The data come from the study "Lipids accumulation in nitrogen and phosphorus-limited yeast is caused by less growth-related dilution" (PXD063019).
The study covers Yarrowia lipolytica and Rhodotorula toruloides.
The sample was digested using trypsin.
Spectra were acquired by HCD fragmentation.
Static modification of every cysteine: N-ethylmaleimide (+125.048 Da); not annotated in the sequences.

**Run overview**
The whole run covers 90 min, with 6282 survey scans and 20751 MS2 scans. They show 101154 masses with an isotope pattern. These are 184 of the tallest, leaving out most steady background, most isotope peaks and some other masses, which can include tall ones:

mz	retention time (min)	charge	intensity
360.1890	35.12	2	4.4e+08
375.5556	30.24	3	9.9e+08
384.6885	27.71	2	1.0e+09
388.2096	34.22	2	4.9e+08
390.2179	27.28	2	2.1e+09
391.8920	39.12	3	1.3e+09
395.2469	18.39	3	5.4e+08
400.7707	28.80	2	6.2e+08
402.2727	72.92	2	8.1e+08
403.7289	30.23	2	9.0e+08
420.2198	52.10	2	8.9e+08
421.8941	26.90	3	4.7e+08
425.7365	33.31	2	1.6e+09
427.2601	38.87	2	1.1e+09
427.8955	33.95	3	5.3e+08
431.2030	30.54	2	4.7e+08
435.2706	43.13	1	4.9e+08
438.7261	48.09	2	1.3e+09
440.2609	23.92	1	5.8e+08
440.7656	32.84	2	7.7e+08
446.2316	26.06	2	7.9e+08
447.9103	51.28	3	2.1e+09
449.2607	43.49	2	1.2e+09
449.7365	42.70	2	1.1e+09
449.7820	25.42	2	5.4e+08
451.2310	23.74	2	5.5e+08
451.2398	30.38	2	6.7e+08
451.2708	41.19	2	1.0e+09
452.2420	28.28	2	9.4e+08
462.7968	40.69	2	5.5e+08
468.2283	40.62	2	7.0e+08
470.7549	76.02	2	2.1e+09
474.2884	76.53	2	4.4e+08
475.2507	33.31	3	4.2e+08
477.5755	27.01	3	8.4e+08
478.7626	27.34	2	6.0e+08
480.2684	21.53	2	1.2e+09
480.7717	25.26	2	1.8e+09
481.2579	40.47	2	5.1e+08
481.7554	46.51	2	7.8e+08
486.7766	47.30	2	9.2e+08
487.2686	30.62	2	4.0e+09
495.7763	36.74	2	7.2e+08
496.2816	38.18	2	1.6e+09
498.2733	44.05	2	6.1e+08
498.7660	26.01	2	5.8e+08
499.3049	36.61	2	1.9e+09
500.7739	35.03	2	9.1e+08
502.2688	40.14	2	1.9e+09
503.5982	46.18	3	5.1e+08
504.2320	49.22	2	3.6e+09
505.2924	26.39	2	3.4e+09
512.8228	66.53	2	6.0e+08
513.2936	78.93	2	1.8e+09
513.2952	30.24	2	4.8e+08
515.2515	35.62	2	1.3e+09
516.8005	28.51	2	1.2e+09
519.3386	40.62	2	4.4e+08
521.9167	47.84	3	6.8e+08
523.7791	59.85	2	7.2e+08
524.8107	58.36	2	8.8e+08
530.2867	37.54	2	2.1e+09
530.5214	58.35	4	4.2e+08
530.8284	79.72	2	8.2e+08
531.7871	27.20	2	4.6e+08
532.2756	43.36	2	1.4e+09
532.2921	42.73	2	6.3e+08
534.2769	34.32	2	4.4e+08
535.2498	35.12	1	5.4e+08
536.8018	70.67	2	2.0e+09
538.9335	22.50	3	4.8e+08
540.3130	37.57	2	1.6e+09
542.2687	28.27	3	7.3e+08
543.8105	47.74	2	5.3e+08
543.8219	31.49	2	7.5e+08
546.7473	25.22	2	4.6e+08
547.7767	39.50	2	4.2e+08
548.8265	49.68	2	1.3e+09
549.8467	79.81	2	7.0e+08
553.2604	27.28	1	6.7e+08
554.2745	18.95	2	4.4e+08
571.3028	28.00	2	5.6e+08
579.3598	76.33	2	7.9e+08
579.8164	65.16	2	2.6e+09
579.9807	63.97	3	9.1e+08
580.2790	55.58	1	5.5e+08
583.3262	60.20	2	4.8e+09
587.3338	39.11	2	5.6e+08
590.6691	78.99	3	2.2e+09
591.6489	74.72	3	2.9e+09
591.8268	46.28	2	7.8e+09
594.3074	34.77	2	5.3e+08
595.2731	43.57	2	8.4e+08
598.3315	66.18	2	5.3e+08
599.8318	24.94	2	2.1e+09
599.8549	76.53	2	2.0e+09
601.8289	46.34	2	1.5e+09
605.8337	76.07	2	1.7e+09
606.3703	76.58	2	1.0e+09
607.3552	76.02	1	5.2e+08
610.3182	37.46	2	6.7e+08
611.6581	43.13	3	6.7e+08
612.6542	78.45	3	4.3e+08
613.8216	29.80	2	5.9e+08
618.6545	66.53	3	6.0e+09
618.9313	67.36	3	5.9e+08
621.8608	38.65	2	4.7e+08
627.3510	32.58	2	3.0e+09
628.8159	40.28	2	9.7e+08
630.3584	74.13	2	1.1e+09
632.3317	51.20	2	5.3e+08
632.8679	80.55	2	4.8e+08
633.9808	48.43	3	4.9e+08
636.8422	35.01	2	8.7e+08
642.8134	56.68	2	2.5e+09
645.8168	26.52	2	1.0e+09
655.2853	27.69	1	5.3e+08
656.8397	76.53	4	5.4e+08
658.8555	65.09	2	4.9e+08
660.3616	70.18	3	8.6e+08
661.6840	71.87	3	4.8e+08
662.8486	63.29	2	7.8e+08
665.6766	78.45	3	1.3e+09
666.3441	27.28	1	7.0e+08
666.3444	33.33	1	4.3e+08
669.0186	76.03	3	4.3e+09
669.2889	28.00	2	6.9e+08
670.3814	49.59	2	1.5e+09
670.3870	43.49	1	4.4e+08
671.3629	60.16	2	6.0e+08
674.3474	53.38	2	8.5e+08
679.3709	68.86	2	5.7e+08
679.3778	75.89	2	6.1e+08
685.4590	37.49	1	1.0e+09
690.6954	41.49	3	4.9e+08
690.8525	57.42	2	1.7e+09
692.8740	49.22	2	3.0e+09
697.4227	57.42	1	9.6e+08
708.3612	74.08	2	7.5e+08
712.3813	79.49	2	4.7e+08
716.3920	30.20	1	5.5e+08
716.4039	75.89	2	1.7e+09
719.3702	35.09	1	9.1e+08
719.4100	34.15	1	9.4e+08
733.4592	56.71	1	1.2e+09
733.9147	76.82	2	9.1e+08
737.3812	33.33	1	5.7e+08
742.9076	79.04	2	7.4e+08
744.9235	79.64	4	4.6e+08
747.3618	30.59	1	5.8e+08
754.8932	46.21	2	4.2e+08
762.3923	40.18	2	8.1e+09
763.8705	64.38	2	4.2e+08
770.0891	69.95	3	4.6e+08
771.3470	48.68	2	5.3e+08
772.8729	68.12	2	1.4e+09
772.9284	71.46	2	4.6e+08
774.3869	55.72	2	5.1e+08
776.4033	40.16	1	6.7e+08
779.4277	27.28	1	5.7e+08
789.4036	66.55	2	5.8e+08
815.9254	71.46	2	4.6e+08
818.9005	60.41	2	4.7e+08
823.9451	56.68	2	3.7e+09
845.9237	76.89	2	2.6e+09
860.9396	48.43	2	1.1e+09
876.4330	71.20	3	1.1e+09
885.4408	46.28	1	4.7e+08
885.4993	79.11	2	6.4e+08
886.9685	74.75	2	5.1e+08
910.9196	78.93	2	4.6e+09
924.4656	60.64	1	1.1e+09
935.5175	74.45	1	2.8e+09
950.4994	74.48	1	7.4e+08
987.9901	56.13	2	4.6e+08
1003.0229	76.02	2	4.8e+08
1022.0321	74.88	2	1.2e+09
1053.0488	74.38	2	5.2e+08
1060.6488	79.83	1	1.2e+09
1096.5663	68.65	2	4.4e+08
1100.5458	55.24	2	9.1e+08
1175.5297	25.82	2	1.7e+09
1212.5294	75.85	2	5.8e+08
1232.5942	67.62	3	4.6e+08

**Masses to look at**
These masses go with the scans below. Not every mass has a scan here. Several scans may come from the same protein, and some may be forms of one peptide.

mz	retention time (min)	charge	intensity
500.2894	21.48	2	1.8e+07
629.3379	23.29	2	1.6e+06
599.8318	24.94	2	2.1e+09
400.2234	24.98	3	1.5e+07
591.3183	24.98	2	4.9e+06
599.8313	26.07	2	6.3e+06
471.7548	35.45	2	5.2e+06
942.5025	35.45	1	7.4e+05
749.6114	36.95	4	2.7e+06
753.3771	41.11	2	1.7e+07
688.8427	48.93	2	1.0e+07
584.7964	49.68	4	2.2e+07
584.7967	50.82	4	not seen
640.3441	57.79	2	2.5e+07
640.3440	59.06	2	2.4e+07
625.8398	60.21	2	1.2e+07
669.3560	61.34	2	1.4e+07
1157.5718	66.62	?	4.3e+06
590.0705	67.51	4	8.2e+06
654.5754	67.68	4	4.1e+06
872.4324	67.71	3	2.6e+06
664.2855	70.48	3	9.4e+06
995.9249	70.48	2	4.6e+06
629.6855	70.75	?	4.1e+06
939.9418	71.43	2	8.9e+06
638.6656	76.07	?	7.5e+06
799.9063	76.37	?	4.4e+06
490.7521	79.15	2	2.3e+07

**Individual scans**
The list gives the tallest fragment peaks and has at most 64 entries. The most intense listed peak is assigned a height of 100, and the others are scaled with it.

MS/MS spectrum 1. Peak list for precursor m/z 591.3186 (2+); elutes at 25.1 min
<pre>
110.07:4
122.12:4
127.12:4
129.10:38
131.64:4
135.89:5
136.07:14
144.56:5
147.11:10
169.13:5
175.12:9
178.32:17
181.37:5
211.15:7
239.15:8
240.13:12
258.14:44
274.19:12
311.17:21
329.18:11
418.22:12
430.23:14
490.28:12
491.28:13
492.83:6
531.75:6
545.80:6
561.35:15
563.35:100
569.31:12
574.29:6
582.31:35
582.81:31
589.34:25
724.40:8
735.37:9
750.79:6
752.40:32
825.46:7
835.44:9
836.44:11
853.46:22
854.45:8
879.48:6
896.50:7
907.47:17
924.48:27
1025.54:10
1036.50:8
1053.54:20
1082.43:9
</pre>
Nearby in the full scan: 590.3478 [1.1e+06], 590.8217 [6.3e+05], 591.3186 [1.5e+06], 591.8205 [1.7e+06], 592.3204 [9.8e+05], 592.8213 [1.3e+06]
Leading candidate: RVAYVYTAQ[-17.0265]K (highly likely)
From: 60S ribosomal protein l33 (Rt10032_c06g2708, A0A511KE95)
Peak assignments:
147.11 → y1
258.14 → y2
329.18 → y3
430.23 → y4
490.28 → b4
589.34 → b5
752.40 → b6
853.46 → b7
924.48 → b8
129.10 → y1-H2O
240.13 → y2-H2O
311.17 → y3-H2O
239.15 → b2-NH3
735.37 → b6-NH3
835.44 → b7-H2O
418.22 → b7-H2O++
907.47 → b8-NH3
561.35 → a5
825.46 → a7
896.50 → a8
582.31 → parent-H2O++
582.81 → parent-NH3++
136.07 → Y immonium

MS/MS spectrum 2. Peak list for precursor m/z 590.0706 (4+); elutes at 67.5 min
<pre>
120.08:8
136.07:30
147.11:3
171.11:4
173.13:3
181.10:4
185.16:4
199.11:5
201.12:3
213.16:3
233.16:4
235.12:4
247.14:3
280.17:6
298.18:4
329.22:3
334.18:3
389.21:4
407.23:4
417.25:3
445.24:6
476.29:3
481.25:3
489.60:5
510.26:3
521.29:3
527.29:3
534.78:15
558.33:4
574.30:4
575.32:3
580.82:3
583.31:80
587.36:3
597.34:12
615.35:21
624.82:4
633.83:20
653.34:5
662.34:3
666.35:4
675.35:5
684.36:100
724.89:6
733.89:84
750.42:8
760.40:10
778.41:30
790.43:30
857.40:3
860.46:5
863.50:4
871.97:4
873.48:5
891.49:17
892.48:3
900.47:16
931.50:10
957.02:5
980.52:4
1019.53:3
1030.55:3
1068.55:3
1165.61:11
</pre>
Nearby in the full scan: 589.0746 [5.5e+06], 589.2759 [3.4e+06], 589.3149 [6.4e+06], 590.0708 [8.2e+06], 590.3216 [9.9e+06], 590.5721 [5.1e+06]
Leading candidate: PTVFLGYLVTTPHAERPAPYK (almost certain)
From: BY PROTMAP: gi|472582353|gb|EMS20045.1| calcofluor white hypersensitive protein [Rhodosporidium toruloides NP11] gi|647400258|emb|CDR45558.1| RHTO0S11e01970g1_1 [Rhodosporidium toruloides] (FGENESH: predicted gene_3.70, A0A0K3CA62)
Peak assignments:
147.11 → y1
407.23 → y3
575.32 → y5
860.46 → y7
931.50 → y8
1068.55 → y9
534.78 → y9++
1165.61 → y10
583.31 → y10++
389.21 → y10+++
633.83 → y11++
684.36 → y12++
733.89 → y13++
489.60 → y13+++
790.43 → y14++
527.29 → y14+++
871.97 → y15++
900.47 → y16++
957.02 → y17++
1030.55 → y18++
199.11 → b2
298.18 → b3
445.24 → b4
558.33 → b5
615.35 → b6
778.41 → b7
891.49 → b8
574.30 → y10-H2O++
624.82 → y11-H2O++
675.35 → y12-H2O++
724.89 → y13-H2O++
181.10 → b2-H2O
280.17 → b3-H2O
597.34 → b6-H2O
760.40 → b7-H2O
873.48 → b8-H2O
171.11 → a2
417.25 → a4
587.36 → a6
750.42 → a7
863.50 → a8
173.13 → internal TV-CO
185.16 → internal LV-CO
201.12 → internal TV
213.16 → internal LV
235.12 → internal PH
247.14 → internal VF
334.18 → internal LGY
481.25 → internal FLGY
120.08 → F immonium
136.07 → Y immonium

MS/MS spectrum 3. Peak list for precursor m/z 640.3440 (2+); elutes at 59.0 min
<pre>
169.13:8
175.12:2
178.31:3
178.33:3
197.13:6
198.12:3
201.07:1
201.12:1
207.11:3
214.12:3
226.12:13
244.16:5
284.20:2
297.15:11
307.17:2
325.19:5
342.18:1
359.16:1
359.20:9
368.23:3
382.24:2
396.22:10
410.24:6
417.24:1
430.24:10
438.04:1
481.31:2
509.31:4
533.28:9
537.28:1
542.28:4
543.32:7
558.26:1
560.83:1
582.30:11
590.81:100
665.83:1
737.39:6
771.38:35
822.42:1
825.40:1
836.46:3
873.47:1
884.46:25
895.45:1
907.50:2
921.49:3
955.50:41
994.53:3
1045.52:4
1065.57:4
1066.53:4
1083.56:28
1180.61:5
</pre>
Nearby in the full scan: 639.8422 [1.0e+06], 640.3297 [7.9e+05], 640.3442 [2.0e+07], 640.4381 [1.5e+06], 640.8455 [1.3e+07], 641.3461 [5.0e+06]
Leading candidate: VPQAICIAPSR (almost certain)
From: RNA helicase (RHTO0S_01e13058g, A0A061AER2)
Peak assignments:
175.12 → y1
359.20 → y3
430.24 → y4
543.32 → y5
771.38 → y6
884.46 → y7
955.50 → y8
1083.56 → y9
542.28 → y9++
1180.61 → y10
590.81 → y10++
197.13 → b2
325.19 → b3
396.22 → b4
509.31 → b5
921.49 → b8
342.18 → y3-NH3
1066.53 → y9-NH3
533.28 → y9-H2O++
582.30 → y10-NH3++
307.17 → b3-H2O
169.13 → a2
368.23 → a4
481.31 → a5
198.12 → internal PQ-CO
226.12 → internal PQ
297.15 → internal PQA
410.24 → internal PQAI

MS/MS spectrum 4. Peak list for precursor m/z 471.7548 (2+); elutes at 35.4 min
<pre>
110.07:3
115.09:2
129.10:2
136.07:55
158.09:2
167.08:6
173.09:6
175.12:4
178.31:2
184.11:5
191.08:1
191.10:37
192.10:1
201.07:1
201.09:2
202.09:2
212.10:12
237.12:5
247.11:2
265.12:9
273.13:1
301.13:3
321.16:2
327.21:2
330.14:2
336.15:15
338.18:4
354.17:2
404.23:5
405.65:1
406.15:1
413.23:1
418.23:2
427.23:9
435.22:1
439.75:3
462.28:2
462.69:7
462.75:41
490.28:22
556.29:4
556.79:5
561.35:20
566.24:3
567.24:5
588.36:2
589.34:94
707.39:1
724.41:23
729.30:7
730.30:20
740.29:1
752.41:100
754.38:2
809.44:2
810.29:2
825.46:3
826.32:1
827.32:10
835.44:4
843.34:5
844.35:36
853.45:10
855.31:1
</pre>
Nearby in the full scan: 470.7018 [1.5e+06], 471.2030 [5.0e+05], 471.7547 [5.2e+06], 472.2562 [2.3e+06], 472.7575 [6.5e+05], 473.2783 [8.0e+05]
Against scan 1, this peptide measures about 239.13 Da lighter. The peaks in common include scan 1's b4, b5, b6 and b7. Moved by the same mass: scan 1's y4 to 191.10 (y2 here).
Leading candidate: RVAYVYTA (almost certain)
From: 60S ribosomal protein l33 (Rt10032_c06g2708, A0A511KE95)
Peak assignments:
191.10 → y2
354.17 → y3
327.21 → b3
490.28 → b4
589.34 → b5
752.41 → b6
853.45 → b7
427.23 → b7++
173.09 → y2-H2O
336.15 → y3-H2O
435.22 → y4-H2O
835.44 → b7-H2O
418.23 → b7-H2O++
462.28 → a4
561.35 → a5
724.41 → a6
825.46 → a7
462.75 → parent-H2O++
237.12 → internal YT-CO
247.11 → internal YT-H2O
265.12 → internal YT
136.07 → Y immonium

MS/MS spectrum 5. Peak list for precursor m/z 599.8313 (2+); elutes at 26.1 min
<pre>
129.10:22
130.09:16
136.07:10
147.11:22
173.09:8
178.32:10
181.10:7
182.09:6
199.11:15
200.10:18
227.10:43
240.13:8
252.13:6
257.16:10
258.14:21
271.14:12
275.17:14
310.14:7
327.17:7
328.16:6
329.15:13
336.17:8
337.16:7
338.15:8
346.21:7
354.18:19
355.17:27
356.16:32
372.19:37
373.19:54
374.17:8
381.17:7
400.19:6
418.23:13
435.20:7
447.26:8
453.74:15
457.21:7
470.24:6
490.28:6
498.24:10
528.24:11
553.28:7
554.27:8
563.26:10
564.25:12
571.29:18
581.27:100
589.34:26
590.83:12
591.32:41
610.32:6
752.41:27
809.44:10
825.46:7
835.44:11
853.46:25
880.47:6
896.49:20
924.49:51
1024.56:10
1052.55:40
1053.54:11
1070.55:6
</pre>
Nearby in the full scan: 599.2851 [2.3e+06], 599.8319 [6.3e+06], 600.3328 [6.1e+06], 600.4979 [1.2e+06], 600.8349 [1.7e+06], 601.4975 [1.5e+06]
Against scan 1, this peptide measures about 17.03 Da heavier. Recurring here: that scan's b4, b5, b6, b7, b8 and y1. Shifted by that mass: that scan's y2 to 275.17, y3 to 346.21, y4 to 447.26.
Leading candidate: RVAYVYTAQK (almost certain)
From: 60S ribosomal protein l33 (Rt10032_c06g2708, A0A511KE95)
Peak assignments:
147.11 → y1
275.17 → y2
346.21 → y3
447.26 → y4
610.32 → y5
490.28 → b4
589.34 → b5
752.41 → b6
853.46 → b7
924.49 → b8
1052.55 → b9
129.10 → y1-H2O
130.09 → y1-NH3
257.16 → y2-H2O
258.14 → y2-NH3
835.44 → b7-H2O
418.23 → b7-H2O++
453.74 → b8-H2O++
825.46 → a7
896.49 → a8
1024.56 → a9
590.83 → parent-H2O++
591.32 → parent-NH3++
136.07 → Y immonium

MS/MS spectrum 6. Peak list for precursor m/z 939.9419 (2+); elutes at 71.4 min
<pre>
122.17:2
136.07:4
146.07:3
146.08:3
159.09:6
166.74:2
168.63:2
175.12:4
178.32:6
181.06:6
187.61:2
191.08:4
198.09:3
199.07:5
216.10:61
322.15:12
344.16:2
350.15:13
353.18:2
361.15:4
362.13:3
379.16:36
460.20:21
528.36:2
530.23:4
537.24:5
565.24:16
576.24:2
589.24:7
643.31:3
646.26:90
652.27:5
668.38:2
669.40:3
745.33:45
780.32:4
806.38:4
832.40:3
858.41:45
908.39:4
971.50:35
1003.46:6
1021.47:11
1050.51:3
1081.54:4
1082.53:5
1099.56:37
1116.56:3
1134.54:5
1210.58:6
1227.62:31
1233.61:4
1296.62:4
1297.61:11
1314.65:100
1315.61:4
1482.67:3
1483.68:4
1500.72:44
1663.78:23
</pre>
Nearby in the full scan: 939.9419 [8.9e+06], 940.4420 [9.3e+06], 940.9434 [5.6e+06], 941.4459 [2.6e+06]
Leading candidate: SQYWSQQLLVGEGCR (almost certain)
From: D-lactate dehydrogenase (cytochrome) (FGENESH: predicted gene_3.429, A0A0K3CBV1)
Peak assignments:
175.12 → y1
460.20 → y3
589.24 → y4
646.26 → y5
745.33 → y6
858.41 → y7
971.50 → y8
1099.56 → y9
1227.62 → y10
1314.65 → y11
1500.72 → y12
1663.78 → y13
832.40 → y13++
216.10 → b2
379.16 → b3
565.24 → b4
652.27 → b5
908.39 → b7
1021.47 → b8
1134.54 → b9
1233.61 → b10
1081.54 → y9-H2O
1082.53 → y9-NH3
1210.58 → y10-NH3
1296.62 → y11-H2O
1297.61 → y11-NH3
198.09 → b2-H2O
199.07 → b2-NH3
361.15 → b3-H2O
362.13 → b3-NH3
1003.46 → b8-H2O
537.24 → a4
322.15 → internal YW-CO
344.16 → internal SQQ
350.15 → internal YW
136.07 → Y immonium
159.09 → W immonium

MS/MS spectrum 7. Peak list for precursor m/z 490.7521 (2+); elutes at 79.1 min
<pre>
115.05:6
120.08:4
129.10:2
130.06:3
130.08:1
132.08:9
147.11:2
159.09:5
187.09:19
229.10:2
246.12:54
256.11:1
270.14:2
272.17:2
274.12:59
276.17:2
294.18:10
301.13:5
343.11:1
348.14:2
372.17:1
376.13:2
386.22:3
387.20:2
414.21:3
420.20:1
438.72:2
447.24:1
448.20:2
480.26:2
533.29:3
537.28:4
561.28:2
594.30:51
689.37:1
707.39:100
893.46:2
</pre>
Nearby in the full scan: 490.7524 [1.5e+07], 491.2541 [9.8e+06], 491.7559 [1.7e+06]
Leading candidate: SWLGGWFK (almost certain)
From: Protein transport protein sec16 (FGENESH: predicted gene_6.397, A0A0K3CCZ0)
Peak assignments:
147.11 → y1
294.18 → y2
480.26 → y3
537.28 → y4
594.30 → y5
707.39 → y6
893.46 → y7
447.24 → y7++
274.12 → b2
387.20 → b3
129.10 → y1-H2O
130.08 → y1-NH3
276.17 → y2-H2O
438.72 → y7-NH3++
256.11 → b2-H2O
246.12 → a2
115.05 → internal GG
301.13 → internal GGW
414.21 → internal WLGG
448.20 → internal GGWF
120.08 → F immonium
159.09 → W immonium

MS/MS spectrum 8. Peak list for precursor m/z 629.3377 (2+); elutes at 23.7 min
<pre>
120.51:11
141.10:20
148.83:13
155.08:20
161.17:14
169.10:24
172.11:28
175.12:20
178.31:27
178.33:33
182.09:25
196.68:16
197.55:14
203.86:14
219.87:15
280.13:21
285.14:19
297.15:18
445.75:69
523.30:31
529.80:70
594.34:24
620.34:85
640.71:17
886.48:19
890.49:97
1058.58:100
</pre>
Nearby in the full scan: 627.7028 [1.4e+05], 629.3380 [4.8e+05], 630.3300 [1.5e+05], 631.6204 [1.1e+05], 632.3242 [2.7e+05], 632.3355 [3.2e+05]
Leading candidate: QAPAPAQAGPPPR (almost certain)
From: Protein transport protein sec16 (FGENESH: predicted gene_6.397, A0A0K3CCZ0)
Peak assignments:
175.12 → y1
523.30 → y5
594.34 → y6
890.49 → y9
445.75 → y9++
1058.58 → y11
529.80 → y11++
297.15 → b3
182.09 → b2-H2O
280.13 → b3-NH3
172.11 → a2
620.34 → parent-H2O++
141.10 → internal AP-CO
155.08 → internal GP
169.10 → internal AP

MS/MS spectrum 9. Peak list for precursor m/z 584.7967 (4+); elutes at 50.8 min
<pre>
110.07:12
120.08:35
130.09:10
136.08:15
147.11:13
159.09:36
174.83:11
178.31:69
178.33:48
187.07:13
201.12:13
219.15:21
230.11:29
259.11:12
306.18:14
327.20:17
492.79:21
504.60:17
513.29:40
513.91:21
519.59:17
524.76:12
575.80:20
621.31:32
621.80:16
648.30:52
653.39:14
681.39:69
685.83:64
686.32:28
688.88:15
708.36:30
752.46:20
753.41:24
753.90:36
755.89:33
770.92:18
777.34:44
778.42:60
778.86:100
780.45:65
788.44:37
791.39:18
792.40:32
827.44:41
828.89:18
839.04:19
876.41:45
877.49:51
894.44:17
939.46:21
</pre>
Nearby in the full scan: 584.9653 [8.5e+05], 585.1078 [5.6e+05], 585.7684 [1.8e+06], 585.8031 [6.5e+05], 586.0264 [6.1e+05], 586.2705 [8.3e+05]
Leading candidate: RWIGPAVWEDSHNPGAYRPK (highly likely)
From: Mitochondrial import inner membrane translocase subunit Tim21 (FGENESH: predicted gene_17.174, A0A0K3CSF6)
Peak assignments:
147.11 → y1
788.44 → y7
621.31 → y11++
685.83 → y12++
778.86 → y13++
519.59 → y13+++
513.29 → b4
681.39 → b6
780.45 → b7
130.09 → y1-NH3
653.39 → a6
752.46 → a7
110.07 → H immonium
136.08 → Y immonium
159.09 → W immonium

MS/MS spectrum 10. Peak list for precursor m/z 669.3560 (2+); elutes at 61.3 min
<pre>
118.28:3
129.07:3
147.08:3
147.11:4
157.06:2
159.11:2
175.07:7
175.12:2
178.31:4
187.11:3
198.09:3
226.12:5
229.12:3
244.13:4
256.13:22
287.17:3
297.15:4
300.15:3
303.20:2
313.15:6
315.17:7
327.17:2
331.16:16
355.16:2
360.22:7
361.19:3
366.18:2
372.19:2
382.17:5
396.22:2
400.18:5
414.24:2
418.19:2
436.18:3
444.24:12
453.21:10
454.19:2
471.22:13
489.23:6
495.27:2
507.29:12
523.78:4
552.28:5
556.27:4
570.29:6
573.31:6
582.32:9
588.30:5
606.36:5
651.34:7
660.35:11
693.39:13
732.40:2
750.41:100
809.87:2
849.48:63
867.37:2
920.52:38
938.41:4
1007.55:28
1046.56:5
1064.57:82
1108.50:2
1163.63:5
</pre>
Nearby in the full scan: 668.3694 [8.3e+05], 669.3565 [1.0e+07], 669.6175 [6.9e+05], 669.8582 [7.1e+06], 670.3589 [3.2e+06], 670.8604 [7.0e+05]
Leading candidate: SSVGSAVGSVFGGVK (almost certain)
From: Mitochondrial import inner membrane translocase subunit Tim21 (FGENESH: predicted gene_17.174, A0A0K3CSF6)
Peak assignments:
147.11 → y1
303.20 → y3
360.22 → y4
507.29 → y5
606.36 → y6
693.39 → y7
750.41 → y8
849.48 → y9
920.52 → y10
1007.55 → y11
1064.57 → y12
1163.63 → y13
582.32 → y13++
175.07 → b2
331.16 → b4
418.19 → b5
489.23 → b6
588.30 → b7
732.40 → y8-H2O
495.27 → y11-H2O++
1046.56 → y12-H2O
523.78 → y12-H2O++
573.31 → y13-H2O++
157.06 → b2-H2O
256.13 → b3-H2O
313.15 → b4-H2O
400.18 → b5-H2O
471.22 → b6-H2O
570.29 → b7-H2O
147.08 → a2
660.35 → parent-H2O++
159.11 → internal SV-CO
187.11 → internal SV
226.12 → internal SVG-H2O
244.13 → internal SVG
315.17 → internal VGSA

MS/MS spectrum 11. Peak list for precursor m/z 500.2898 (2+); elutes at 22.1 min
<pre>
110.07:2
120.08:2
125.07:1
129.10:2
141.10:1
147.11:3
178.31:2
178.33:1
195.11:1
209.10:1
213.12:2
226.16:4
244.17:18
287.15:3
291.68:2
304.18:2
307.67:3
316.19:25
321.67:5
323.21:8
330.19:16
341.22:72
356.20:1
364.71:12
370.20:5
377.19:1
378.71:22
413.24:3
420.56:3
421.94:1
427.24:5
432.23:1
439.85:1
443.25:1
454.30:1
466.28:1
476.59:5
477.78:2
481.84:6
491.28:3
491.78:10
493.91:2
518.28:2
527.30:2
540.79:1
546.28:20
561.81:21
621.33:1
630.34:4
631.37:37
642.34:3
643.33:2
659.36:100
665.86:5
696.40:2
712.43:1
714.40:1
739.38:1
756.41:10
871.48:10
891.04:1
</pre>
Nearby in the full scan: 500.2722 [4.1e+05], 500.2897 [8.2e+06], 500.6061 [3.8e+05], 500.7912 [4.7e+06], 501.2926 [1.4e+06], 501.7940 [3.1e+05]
Leading candidate: FRQNLPPK (almost certain)
From: 60S ribosomal protein l33 (Rt10032_c06g2708, A0A511KE95)
Peak assignments:
147.11 → y1
244.17 → y2
341.22 → y3
454.30 → y4
696.40 → y6
304.18 → b2
432.23 → b3
546.28 → b4
659.36 → b5
330.19 → b5++
756.41 → b6
378.71 → b6++
427.24 → b7++
129.10 → y1-H2O
226.16 → y2-H2O
323.21 → y3-H2O
287.15 → b2-NH3
642.34 → b5-NH3
321.67 → b5-NH3++
739.38 → b6-NH3
370.20 → b6-NH3++
518.28 → a4
631.37 → a5
491.28 → parent-H2O++
491.78 → parent-NH3++
195.11 → internal PP
120.08 → F immonium

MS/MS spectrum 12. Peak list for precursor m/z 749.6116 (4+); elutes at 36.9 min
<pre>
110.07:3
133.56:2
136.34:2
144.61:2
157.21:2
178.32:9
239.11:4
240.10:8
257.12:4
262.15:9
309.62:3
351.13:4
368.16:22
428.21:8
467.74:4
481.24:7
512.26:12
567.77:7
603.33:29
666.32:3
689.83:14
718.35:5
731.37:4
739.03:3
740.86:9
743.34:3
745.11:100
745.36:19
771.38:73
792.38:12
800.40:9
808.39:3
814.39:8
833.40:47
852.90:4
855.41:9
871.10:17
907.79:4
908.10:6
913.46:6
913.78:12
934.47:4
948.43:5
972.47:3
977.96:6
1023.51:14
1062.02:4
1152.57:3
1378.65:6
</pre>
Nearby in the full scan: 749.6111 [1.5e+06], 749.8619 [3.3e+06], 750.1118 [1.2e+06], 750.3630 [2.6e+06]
Leading candidate: QQQLGEPPRQEPTQPEEPAHDPYAPR (almost certain)
From: Protein transport protein sec16 (FGENESH: predicted gene_6.397, A0A0K3CCZ0)
Peak assignments:
603.33 → y5
718.35 → y6
855.41 → y7
428.21 → y7++
1023.51 → y9
512.26 → y9++
1152.57 → y10
1378.65 → y12
689.83 → y12++
852.90 → y15++
739.03 → y19+++
771.38 → y20+++
814.39 → y21+++
833.40 → y22+++
871.10 → y23+++
913.78 → y24+++
257.12 → b2
567.77 → y10-H2O++
239.11 → b2-H2O
240.10 → b2-NH3
368.16 → b3-NH3
481.24 → b4-NH3
666.32 → b6-H2O
800.40 → b14-H2O++
977.96 → b17-H2O++
1062.02 → b19-H2O++
745.11 → parent-H2O++++
110.07 → H immonium
745.36 → parent-H2O++++ 13C

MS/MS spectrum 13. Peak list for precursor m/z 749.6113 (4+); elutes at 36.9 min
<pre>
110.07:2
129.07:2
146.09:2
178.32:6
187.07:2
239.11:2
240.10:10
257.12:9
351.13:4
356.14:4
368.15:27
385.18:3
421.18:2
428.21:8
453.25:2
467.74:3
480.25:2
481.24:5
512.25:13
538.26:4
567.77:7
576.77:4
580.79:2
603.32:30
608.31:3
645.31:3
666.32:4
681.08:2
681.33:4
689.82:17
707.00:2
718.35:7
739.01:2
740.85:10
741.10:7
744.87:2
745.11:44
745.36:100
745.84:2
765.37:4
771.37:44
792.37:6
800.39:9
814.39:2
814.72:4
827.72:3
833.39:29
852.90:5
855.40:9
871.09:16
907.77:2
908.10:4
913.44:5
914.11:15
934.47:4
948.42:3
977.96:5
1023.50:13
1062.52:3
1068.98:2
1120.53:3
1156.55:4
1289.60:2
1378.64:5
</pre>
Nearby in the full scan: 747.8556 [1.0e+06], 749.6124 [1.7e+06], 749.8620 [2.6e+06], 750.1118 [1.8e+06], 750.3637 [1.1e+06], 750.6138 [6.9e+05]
Same precursor as scan 12 and at about the same time. The peaks in common include that scan's y12, y12++, y15++, y19+++, y20+++, y21+++, y22+++ and y23+++.
Leading candidate: QQQLGEPPRQEPTQPEEPAHDPYAPR (almost certain)
From: Protein transport protein sec16 (FGENESH: predicted gene_6.397, A0A0K3CCZ0)
Peak assignments:
603.32 → y5
718.35 → y6
428.21 → y7++
1023.50 → y9
512.25 → y9++
576.77 → y10++
1378.64 → y12
689.82 → y12++
852.90 → y15++
739.01 → y19+++
1156.55 → y20++
771.37 → y20+++
814.39 → y21+++
833.39 → y22+++
871.09 → y23+++
257.12 → b2
385.18 → b3
567.77 → y10-H2O++
239.11 → b2-H2O
240.10 → b2-NH3
368.15 → b3-NH3
480.25 → b4-H2O
481.24 → b4-NH3
538.26 → b5-NH3
666.32 → b6-H2O
800.39 → b14-H2O++
913.44 → b16-H2O++
977.96 → b17-H2O++
745.11 → parent-H2O++++
187.07 → internal GE
356.14 → internal PEE
421.18 → internal PAHD
608.31 → internal PPRQE
110.07 → H immonium
745.36 → parent-H2O++++ 13C

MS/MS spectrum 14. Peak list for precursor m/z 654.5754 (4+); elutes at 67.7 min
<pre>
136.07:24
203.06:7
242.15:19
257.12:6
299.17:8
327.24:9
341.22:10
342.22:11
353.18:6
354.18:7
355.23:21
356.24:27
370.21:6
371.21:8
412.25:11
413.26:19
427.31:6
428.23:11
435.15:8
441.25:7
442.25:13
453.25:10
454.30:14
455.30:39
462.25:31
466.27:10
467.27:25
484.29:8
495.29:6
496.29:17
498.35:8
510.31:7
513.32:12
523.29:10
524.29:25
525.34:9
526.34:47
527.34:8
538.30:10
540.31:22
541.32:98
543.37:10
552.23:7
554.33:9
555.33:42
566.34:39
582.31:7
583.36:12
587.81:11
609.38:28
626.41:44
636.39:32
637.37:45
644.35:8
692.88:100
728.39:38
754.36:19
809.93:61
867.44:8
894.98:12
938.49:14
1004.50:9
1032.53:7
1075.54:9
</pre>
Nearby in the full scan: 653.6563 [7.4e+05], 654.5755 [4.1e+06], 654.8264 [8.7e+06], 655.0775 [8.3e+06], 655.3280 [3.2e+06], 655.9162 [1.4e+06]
Leading candidate: SDSYVSTSGLYAPIVAHIGDGNVHR (almost certain)
From: D-lactate dehydrogenase (cytochrome) (FGENESH: predicted gene_3.429, A0A0K3CBV1)
Peak assignments:
582.31 → y5
754.36 → y7
867.44 → y8
1004.50 → y9
1075.54 → y10
587.81 → y11++
644.35 → y12++
692.88 → y13++
462.25 → y13+++
728.39 → y14++
809.93 → y15++
894.98 → y17++
938.49 → y18++
1032.53 → y20++
203.06 → b2
552.23 → b5
435.15 → b4-H2O
136.07 → Y immonium

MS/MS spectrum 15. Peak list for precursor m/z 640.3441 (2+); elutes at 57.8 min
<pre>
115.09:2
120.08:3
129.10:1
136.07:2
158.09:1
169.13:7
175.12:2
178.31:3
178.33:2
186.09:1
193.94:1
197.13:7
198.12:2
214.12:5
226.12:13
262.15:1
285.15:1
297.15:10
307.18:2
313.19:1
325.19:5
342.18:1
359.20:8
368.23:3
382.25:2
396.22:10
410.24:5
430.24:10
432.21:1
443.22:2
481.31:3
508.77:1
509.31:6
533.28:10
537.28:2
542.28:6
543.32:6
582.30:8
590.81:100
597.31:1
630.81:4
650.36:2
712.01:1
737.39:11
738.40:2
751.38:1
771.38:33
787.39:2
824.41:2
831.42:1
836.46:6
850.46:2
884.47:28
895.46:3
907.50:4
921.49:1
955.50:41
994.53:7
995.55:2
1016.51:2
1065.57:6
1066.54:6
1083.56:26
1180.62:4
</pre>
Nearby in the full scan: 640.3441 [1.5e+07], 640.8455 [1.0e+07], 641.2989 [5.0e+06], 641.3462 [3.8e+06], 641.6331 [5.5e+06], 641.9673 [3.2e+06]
Same precursor as scan 3. The peaks in common include that scan's y5, y6, y7, y8, y9, y9++, y10 and y10++.
Leading candidate: VPQAICIAPSR (almost certain)
From: RNA helicase (RHTO0S_01e13058g, A0A061AER2)
Peak assignments:
175.12 → y1
262.15 → y2
359.20 → y3
430.24 → y4
543.32 → y5
771.38 → y6
884.47 → y7
955.50 → y8
1083.56 → y9
542.28 → y9++
1180.62 → y10
590.81 → y10++
197.13 → b2
325.19 → b3
396.22 → b4
509.31 → b5
850.46 → b7
921.49 → b8
158.09 → y1-NH3
342.18 → y3-NH3
1066.54 → y9-NH3
533.28 → y9-H2O++
582.30 → y10-NH3++
307.18 → b3-H2O
169.13 → a2
368.23 → a4
481.31 → a5
198.12 → internal PQ-CO
226.12 → internal PQ
297.15 → internal PQA
313.19 → internal QAI
410.24 → internal PQAI
751.38 → internal PQAICI

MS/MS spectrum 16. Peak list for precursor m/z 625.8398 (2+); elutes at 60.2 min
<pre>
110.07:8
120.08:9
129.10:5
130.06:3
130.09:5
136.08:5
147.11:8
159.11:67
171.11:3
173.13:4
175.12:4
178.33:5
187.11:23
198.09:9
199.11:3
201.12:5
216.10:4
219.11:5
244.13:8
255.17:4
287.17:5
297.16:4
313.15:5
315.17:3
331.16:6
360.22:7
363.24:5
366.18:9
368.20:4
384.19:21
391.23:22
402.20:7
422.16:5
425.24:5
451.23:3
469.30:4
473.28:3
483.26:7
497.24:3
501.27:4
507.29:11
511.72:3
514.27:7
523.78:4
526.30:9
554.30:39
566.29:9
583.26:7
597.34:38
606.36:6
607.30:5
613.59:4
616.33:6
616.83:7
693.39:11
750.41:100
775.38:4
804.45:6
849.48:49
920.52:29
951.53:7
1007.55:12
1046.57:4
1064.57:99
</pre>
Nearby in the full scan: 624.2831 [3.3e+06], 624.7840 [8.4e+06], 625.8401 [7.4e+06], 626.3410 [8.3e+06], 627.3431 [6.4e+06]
Against scan 10, the neutral mass is about 87.03 Da lighter. Shared peaks include that scan's y5, y6, y7, y8, y9, y10, y11 and y12. Moved by the same mass: scan 10's b4 to 244.13 (b3 here), b5 to 331.16 (b4 here), b6 to 402.20 (b5 here), b7 to 501.27 (b6 here).
Leading candidate: SVGSAVGSVFGGVK (almost certain)
From: Mitochondrial import inner membrane translocase subunit Tim21 (FGENESH: predicted gene_17.174, A0A0K3CSF6)
Peak assignments:
147.11 → y1
360.22 → y4
507.29 → y5
606.36 → y6
693.39 → y7
750.41 → y8
849.48 → y9
425.24 → y9++
920.52 → y10
1007.55 → y11
1064.57 → y12
187.11 → b2
244.13 → b3
331.16 → b4
402.20 → b5
501.27 → b6
129.10 → y1-H2O
130.09 → y1-NH3
1046.57 → y12-H2O
523.78 → y12-H2O++
313.15 → b4-H2O
384.19 → b5-H2O
483.26 → b6-H2O
159.11 → a2
616.83 → parent-H2O++
171.11 → internal AV
198.09 → internal GSA-H2O
216.10 → internal GSA
315.17 → internal VGSA
120.08 → F immonium

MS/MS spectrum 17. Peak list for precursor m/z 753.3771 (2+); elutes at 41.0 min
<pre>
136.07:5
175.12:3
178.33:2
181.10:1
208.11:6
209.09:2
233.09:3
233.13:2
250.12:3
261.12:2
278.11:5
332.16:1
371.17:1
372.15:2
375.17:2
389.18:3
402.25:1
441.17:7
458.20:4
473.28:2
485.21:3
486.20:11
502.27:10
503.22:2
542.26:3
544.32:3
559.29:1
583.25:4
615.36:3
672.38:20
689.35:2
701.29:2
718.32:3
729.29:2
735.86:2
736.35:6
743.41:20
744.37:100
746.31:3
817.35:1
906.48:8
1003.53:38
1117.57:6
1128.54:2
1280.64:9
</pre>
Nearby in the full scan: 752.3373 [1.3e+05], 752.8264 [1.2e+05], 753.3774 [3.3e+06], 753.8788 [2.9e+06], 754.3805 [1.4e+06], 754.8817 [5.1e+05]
Leading candidate: QPYNPYAGAAAQVR (almost certain)
From: Protein transport protein sec16 (FGENESH: predicted gene_6.397, A0A0K3CCZ0)
Peak assignments:
175.12 → y1
402.25 → y3
473.28 → y4
544.32 → y5
615.36 → y6
672.38 → y7
743.41 → y8
906.48 → y9
1003.53 → y10
502.27 → y10++
1117.57 → y11
559.29 → y11++
1280.64 → y12
689.35 → y13++
389.18 → b3
503.22 → b4
208.11 → b2-H2O
209.09 → b2-NH3
371.17 → b3-H2O
372.15 → b3-NH3
485.21 → b4-H2O
486.20 → b4-NH3
583.25 → b5-NH3
746.31 → b6-NH3
817.35 → b7-NH3
744.37 → parent-H2O++
233.13 → internal PY-CO
250.12 → internal YN-CO
261.12 → internal PY
278.11 → internal YN
332.16 → internal PYA
375.17 → internal PYN
136.07 → Y immonium

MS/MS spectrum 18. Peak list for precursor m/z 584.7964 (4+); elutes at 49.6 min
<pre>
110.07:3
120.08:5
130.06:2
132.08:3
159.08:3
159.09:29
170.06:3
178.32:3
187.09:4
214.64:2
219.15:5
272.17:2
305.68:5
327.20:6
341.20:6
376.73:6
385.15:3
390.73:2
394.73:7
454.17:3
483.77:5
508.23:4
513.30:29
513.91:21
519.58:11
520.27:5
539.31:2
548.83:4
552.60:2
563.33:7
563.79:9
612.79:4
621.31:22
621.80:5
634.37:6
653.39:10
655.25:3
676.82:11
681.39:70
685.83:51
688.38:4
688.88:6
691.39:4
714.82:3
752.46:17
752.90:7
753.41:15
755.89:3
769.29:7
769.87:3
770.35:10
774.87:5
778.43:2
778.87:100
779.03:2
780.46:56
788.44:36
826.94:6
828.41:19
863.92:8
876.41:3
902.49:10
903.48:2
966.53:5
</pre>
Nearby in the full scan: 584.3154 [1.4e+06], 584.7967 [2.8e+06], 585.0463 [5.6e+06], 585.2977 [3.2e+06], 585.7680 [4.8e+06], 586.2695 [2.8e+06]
Same precursor as scan 9. Shared peaks include scan 9's b4, b6, b7, y7, y11++, y12++, y13++ and y13+++.
Leading candidate: RWIGPAVWEDSHNPGAYRPK (almost certain)
From: Mitochondrial import inner membrane translocase subunit Tim21 (FGENESH: predicted gene_17.174, A0A0K3CSF6)
Peak assignments:
563.33 → y4
634.37 → y5
691.39 → y6
788.44 → y7
394.73 → y7++
902.49 → y8
520.27 → y9++
563.79 → y10++
621.31 → y11++
685.83 → y12++
778.87 → y13++
519.58 → y13+++
828.41 → y14++
863.92 → y15++
513.30 → b4
305.68 → b5++
681.39 → b6
341.20 → b6++
780.46 → b7
390.73 → b7++
966.53 → b8
483.77 → b8++
774.87 → b13++
612.79 → y11-NH3++
676.82 → y12-H2O++
769.87 → y13-H2O++
770.35 → y13-NH3++
653.39 → a6
752.46 → a7
454.17 → internal DSHN
110.07 → H immonium
159.09 → W immonium

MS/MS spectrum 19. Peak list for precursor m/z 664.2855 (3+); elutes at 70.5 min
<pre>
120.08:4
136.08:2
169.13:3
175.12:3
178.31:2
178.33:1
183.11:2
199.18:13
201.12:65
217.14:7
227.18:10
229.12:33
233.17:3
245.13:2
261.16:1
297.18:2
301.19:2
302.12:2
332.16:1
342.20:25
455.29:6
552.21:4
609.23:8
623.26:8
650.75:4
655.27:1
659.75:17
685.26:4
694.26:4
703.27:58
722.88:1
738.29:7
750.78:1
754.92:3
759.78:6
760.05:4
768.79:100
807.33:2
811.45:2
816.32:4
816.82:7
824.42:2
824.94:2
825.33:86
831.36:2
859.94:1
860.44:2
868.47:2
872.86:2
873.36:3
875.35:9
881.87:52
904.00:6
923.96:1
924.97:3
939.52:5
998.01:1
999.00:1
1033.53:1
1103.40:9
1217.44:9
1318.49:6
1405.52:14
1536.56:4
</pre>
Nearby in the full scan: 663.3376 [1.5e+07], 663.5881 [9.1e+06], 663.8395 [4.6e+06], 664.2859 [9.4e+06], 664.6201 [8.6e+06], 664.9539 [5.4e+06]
Leading candidate: DIILMSTNCHDCGYR (almost certain)
From: BY PROTMAP: gi|472583625|gb|EMS21258.1| zinc finger, ZPR1-type protein [Rhodosporidium toruloides NP11] gi|647396987|emb|CDR39754.1| RHTO0S04e08724g1_1 [Rhodosporidium toruloides] (FGENESH: predicted gene_1.350, A0A0K3C4G0)
Peak assignments:
175.12 → y1
623.26 → y4
738.29 → y5
875.35 → y6
1103.40 → y7
552.21 → y7++
1217.44 → y8
609.23 → y8++
1318.49 → y9
659.75 → y9++
1405.52 → y10
703.27 → y10++
1536.56 → y11
768.79 → y11++
825.33 → y12++
881.87 → y13++
229.12 → b2
342.20 → b3
455.29 → b4
650.75 → y9-H2O++
694.26 → y10-H2O++
759.78 → y11-H2O++
816.32 → y12-H2O++
816.82 → y12-NH3++
873.36 → y13-NH3++
201.12 → a2
199.18 → internal II-CO
217.14 → internal LM-CO
227.18 → internal II
245.13 → internal LM
332.16 → internal LMS
136.08 → Y immonium

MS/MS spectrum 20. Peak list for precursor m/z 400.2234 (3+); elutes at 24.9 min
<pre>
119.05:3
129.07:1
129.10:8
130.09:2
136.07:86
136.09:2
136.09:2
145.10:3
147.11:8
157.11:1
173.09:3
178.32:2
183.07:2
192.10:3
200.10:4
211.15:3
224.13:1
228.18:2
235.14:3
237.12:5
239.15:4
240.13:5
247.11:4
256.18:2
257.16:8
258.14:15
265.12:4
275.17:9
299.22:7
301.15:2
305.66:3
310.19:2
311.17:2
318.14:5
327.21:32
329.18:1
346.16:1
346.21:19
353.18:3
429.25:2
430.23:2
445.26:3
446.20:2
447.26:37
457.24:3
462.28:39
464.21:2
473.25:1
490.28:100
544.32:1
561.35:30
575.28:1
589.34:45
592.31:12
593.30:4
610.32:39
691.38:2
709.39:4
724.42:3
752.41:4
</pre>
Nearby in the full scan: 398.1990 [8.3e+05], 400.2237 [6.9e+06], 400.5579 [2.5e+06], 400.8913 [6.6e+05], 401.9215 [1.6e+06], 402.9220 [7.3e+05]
Same neutral mass as scan 5, in a different charge state. The peaks in common include scan 5's b4, b5, b6, y1, y2, y3, y4 and y5.
Leading candidate: RVAYVYTAQK (almost certain)
From: 60S ribosomal protein l33 (Rt10032_c06g2708, A0A511KE95)
Peak assignments:
147.11 → y1
275.17 → y2
346.21 → y3
447.26 → y4
224.13 → y4++
610.32 → y5
305.66 → y5++
709.39 → y6
256.18 → b2
327.21 → b3
490.28 → b4
589.34 → b5
752.41 → b6
129.10 → y1-H2O
130.09 → y1-NH3
257.16 → y2-H2O
258.14 → y2-NH3
329.18 → y3-NH3
429.25 → y4-H2O
430.23 → y4-NH3
592.31 → y5-H2O
691.38 → y6-H2O
239.15 → b2-NH3
310.19 → b3-NH3
473.25 → b4-NH3
228.18 → a2
299.22 → a3
462.28 → a4
561.35 → a5
724.42 → a6
145.10 → internal TA-CO
173.09 → internal TA
200.10 → internal AQ
237.12 → internal YT-CO
247.11 → internal YT-H2O
265.12 → internal YT
301.15 → internal TAQ
464.21 → internal YTAQ
136.07 → Y immonium

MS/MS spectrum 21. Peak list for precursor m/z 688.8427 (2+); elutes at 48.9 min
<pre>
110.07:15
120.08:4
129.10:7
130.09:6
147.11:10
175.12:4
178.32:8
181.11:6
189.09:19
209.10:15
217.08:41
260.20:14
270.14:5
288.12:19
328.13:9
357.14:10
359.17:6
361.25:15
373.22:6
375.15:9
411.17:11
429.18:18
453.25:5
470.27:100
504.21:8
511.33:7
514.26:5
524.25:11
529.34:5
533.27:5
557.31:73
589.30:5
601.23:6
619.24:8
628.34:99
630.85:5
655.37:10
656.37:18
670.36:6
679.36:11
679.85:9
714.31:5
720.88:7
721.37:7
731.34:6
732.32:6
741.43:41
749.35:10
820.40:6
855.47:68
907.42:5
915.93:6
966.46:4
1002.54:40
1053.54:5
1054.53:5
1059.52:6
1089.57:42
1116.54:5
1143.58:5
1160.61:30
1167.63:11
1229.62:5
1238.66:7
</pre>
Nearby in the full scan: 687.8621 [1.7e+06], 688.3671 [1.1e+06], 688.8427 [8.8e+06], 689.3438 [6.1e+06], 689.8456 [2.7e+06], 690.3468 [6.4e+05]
Leading candidate: SEASFNLASPPTR (almost certain)
From: Protein transport protein sec16 (FGENESH: predicted gene_6.397, A0A0K3CCZ0)
Peak assignments:
175.12 → y1
373.22 → y3
470.27 → y4
557.31 → y5
628.34 → y6
741.43 → y7
855.47 → y8
1002.54 → y9
1089.57 → y10
1160.61 → y11
217.08 → b2
288.12 → b3
375.15 → b4
749.35 → b7
907.42 → b9
453.25 → y4-NH3
1143.58 → y11-NH3
357.14 → b4-H2O
504.21 → b5-H2O
619.24 → b6-NH3
731.34 → b7-H2O
732.32 → b7-NH3
189.09 → a2
679.85 → parent-H2O++
120.08 → F immonium

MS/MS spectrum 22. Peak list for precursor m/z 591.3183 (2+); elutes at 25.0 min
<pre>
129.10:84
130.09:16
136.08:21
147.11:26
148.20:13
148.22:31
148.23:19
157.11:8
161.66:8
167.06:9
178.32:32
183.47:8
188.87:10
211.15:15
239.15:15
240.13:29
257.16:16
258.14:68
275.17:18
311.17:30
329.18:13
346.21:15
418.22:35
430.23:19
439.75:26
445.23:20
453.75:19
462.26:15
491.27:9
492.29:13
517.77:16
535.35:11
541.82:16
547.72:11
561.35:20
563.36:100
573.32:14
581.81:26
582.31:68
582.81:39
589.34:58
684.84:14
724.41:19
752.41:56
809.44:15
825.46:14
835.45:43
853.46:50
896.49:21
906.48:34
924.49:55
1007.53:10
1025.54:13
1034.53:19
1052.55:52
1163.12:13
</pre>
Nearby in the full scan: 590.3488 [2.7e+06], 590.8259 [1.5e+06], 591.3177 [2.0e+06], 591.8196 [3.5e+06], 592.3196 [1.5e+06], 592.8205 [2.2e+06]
Same precursor as scan 1 and at about the same time. Shared peaks include scan 1's b5, b6, b7, b8, y1, y2, y3 and y4.
Leading candidate: RVAYVYTAQ[-17.0265]K (more likely than not)
From: 60S ribosomal protein l33 (Rt10032_c06g2708, A0A511KE95), if the peptide is right
Peak assignments:
147.11 → y1
258.14 → y2
329.18 → y3
430.23 → y4
1025.54 → y9
589.34 → b5
752.41 → b6
853.46 → b7
924.49 → b8
129.10 → y1-H2O
130.09 → y1-NH3
240.13 → y2-H2O
311.17 → y3-H2O
1007.53 → y9-H2O
239.15 → b2-NH3
835.45 → b7-H2O
418.22 → b7-H2O++
906.48 → b8-H2O
453.75 → b8-H2O++
561.35 → a5
724.41 → a6
825.46 → a7
896.49 → a8
582.31 → parent-H2O++
582.81 → parent-NH3++
136.08 → Y immonium

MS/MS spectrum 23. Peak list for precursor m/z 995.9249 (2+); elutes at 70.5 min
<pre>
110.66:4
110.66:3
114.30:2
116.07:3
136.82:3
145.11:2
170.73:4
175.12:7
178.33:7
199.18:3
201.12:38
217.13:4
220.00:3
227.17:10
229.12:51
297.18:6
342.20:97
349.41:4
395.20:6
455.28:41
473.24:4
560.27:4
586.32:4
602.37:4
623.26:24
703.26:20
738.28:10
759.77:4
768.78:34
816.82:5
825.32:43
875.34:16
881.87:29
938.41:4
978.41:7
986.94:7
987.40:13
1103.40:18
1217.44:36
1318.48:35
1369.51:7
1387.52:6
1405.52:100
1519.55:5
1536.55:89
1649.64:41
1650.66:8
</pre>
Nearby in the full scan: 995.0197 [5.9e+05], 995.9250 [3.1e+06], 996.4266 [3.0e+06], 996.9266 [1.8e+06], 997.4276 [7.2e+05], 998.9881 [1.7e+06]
Same neutral mass as scan 19, at another charge and at about the same time. The peaks in common include that scan's y8, y9, y10, y10++, y11, y11++, y12++ and y13++.
Leading candidate: DIILMSTNCHDCGYR (almost certain)
From: BY PROTMAP: gi|472583625|gb|EMS21258.1| zinc finger, ZPR1-type protein [Rhodosporidium toruloides NP11] gi|647396987|emb|CDR39754.1| RHTO0S04e08724g1_1 [Rhodosporidium toruloides] (FGENESH: predicted gene_1.350, A0A0K3C4G0)
Peak assignments:
175.12 → y1
395.20 → y3
623.26 → y4
738.28 → y5
875.34 → y6
1103.40 → y7
1217.44 → y8
1318.48 → y9
1405.52 → y10
703.26 → y10++
1536.55 → y11
768.78 → y11++
1649.64 → y12
825.32 → y12++
881.87 → y13++
938.41 → y14++
229.12 → b2
342.20 → b3
455.28 → b4
586.32 → b5
1387.52 → y10-H2O
1519.55 → y11-NH3
759.77 → y11-H2O++
816.82 → y12-NH3++
201.12 → a2
987.40 → parent-NH3++
199.18 → internal II-CO
227.17 → internal II

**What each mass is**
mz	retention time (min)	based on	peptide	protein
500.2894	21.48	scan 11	FRQNLPPK	60S ribosomal protein l33 (A0A511KE95)
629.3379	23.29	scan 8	QAPAPAQAGPPPR	Protein transport protein sec16 (A0A0K3CCZ0)
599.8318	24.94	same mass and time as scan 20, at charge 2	RVAYVYTAQK	60S ribosomal protein l33 (A0A511KE95)
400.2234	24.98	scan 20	RVAYVYTAQK	60S ribosomal protein l33 (A0A511KE95)
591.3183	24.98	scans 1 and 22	RVAYVYTAQ[-17.0265]K	60S ribosomal protein l33 (A0A511KE95)
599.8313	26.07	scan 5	RVAYVYTAQK	60S ribosomal protein l33 (A0A511KE95)
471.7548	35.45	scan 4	RVAYVYTA	60S ribosomal protein l33 (A0A511KE95)
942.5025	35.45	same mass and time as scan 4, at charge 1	RVAYVYTA	60S ribosomal protein l33 (A0A511KE95)
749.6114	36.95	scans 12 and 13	QQQLGEPPRQEPTQPEEPAHDPYAPR	Protein transport protein sec16 (A0A0K3CCZ0)
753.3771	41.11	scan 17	QPYNPYAGAAAQVR	Protein transport protein sec16 (A0A0K3CCZ0)
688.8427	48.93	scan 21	SEASFNLASPPTR	Protein transport protein sec16 (A0A0K3CCZ0)
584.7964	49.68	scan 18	RWIGPAVWEDSHNPGAYRPK	Mitochondrial import inner membrane translocase subunit Tim21 (A0A0K3CSF6)
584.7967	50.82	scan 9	RWIGPAVWEDSHNPGAYRPK	Mitochondrial import inner membrane translocase subunit Tim21 (A0A0K3CSF6)
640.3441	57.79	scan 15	VPQAICIAPSR	RNA helicase (A0A061AER2)
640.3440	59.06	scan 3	VPQAICIAPSR	RNA helicase (A0A061AER2)
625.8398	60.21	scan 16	SVGSAVGSVFGGVK	Mitochondrial import inner membrane translocase subunit Tim21 (A0A0K3CSF6)
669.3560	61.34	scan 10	SSVGSAVGSVFGGVK	Mitochondrial import inner membrane translocase subunit Tim21 (A0A0K3CSF6)
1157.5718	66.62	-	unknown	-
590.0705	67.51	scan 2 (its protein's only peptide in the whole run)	PTVFLGYLVTTPHAERPAPYK	BY PROTMAP: gi|472582353|gb|EMS20045.1| calcofluor white hypersensitive protein [Rhodosporidium toruloides NP11] gi|647400258|emb|CDR45558.1| RHTO0S11e01970g1_1 [Rhodosporidium toruloides] (A0A0K3CA62) (rests on one peptide)
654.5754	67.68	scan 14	SDSYVSTSGLYAPIVAHIGDGNVHR	D-lactate dehydrogenase (cytochrome) (A0A0K3CBV1)
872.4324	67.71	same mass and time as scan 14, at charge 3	SDSYVSTSGLYAPIVAHIGDGNVHR	D-lactate dehydrogenase (cytochrome) (A0A0K3CBV1)
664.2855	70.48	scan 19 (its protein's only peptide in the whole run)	DIILMSTNCHDCGYR	BY PROTMAP: gi|472583625|gb|EMS21258.1| zinc finger, ZPR1-type protein [Rhodosporidium toruloides NP11] gi|647396987|emb|CDR39754.1| RHTO0S04e08724g1_1 [Rhodosporidium toruloides] (A0A0K3C4G0) (rests on one peptide)
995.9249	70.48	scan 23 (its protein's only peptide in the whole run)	DIILMSTNCHDCGYR	BY PROTMAP: gi|472583625|gb|EMS21258.1| zinc finger, ZPR1-type protein [Rhodosporidium toruloides NP11] gi|647396987|emb|CDR39754.1| RHTO0S04e08724g1_1 [Rhodosporidium toruloides] (A0A0K3C4G0) (rests on one peptide)
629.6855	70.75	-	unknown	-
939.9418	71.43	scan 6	SQYWSQQLLVGEGCR	D-lactate dehydrogenase (cytochrome) (A0A0K3CBV1)
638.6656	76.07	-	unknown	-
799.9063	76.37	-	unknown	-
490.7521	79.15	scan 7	SWLGGWFK	Protein transport protein sec16 (A0A0K3CCZ0)

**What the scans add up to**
- Scans 1, 4, 5, 11 and 20: 3 peptides of 60S ribosomal protein l33 (Rt10032_c06g2708, A0A511KE95). These scans cover residues 49-58 and 86-93 of its 108 residues. Scan 22 may belong here too.
- Scans 6 and 14: 2 peptides of D-lactate dehydrogenase (cytochrome) (FGENESH: predicted gene_3.429, A0A0K3CBV1). These scans cover residues 389-403 and 423-447 of its 537 residues.
- Scans 7, 8, 12, 13, 17 and 21: 5 peptides of Protein transport protein sec16 (FGENESH: predicted gene_6.397, A0A0K3CCZ0). These scans cover residues 524-549, 629-641, 667-679, 1252-1265 and 2107-2114 of its 2264 residues.
- Scans 9, 10, 16 and 18: 3 peptides of Mitochondrial import inner membrane translocase subunit Tim21 (FGENESH: predicted gene_17.174, A0A0K3CSF6). These scans cover residues 216-235 and 271-285 of its 381 residues.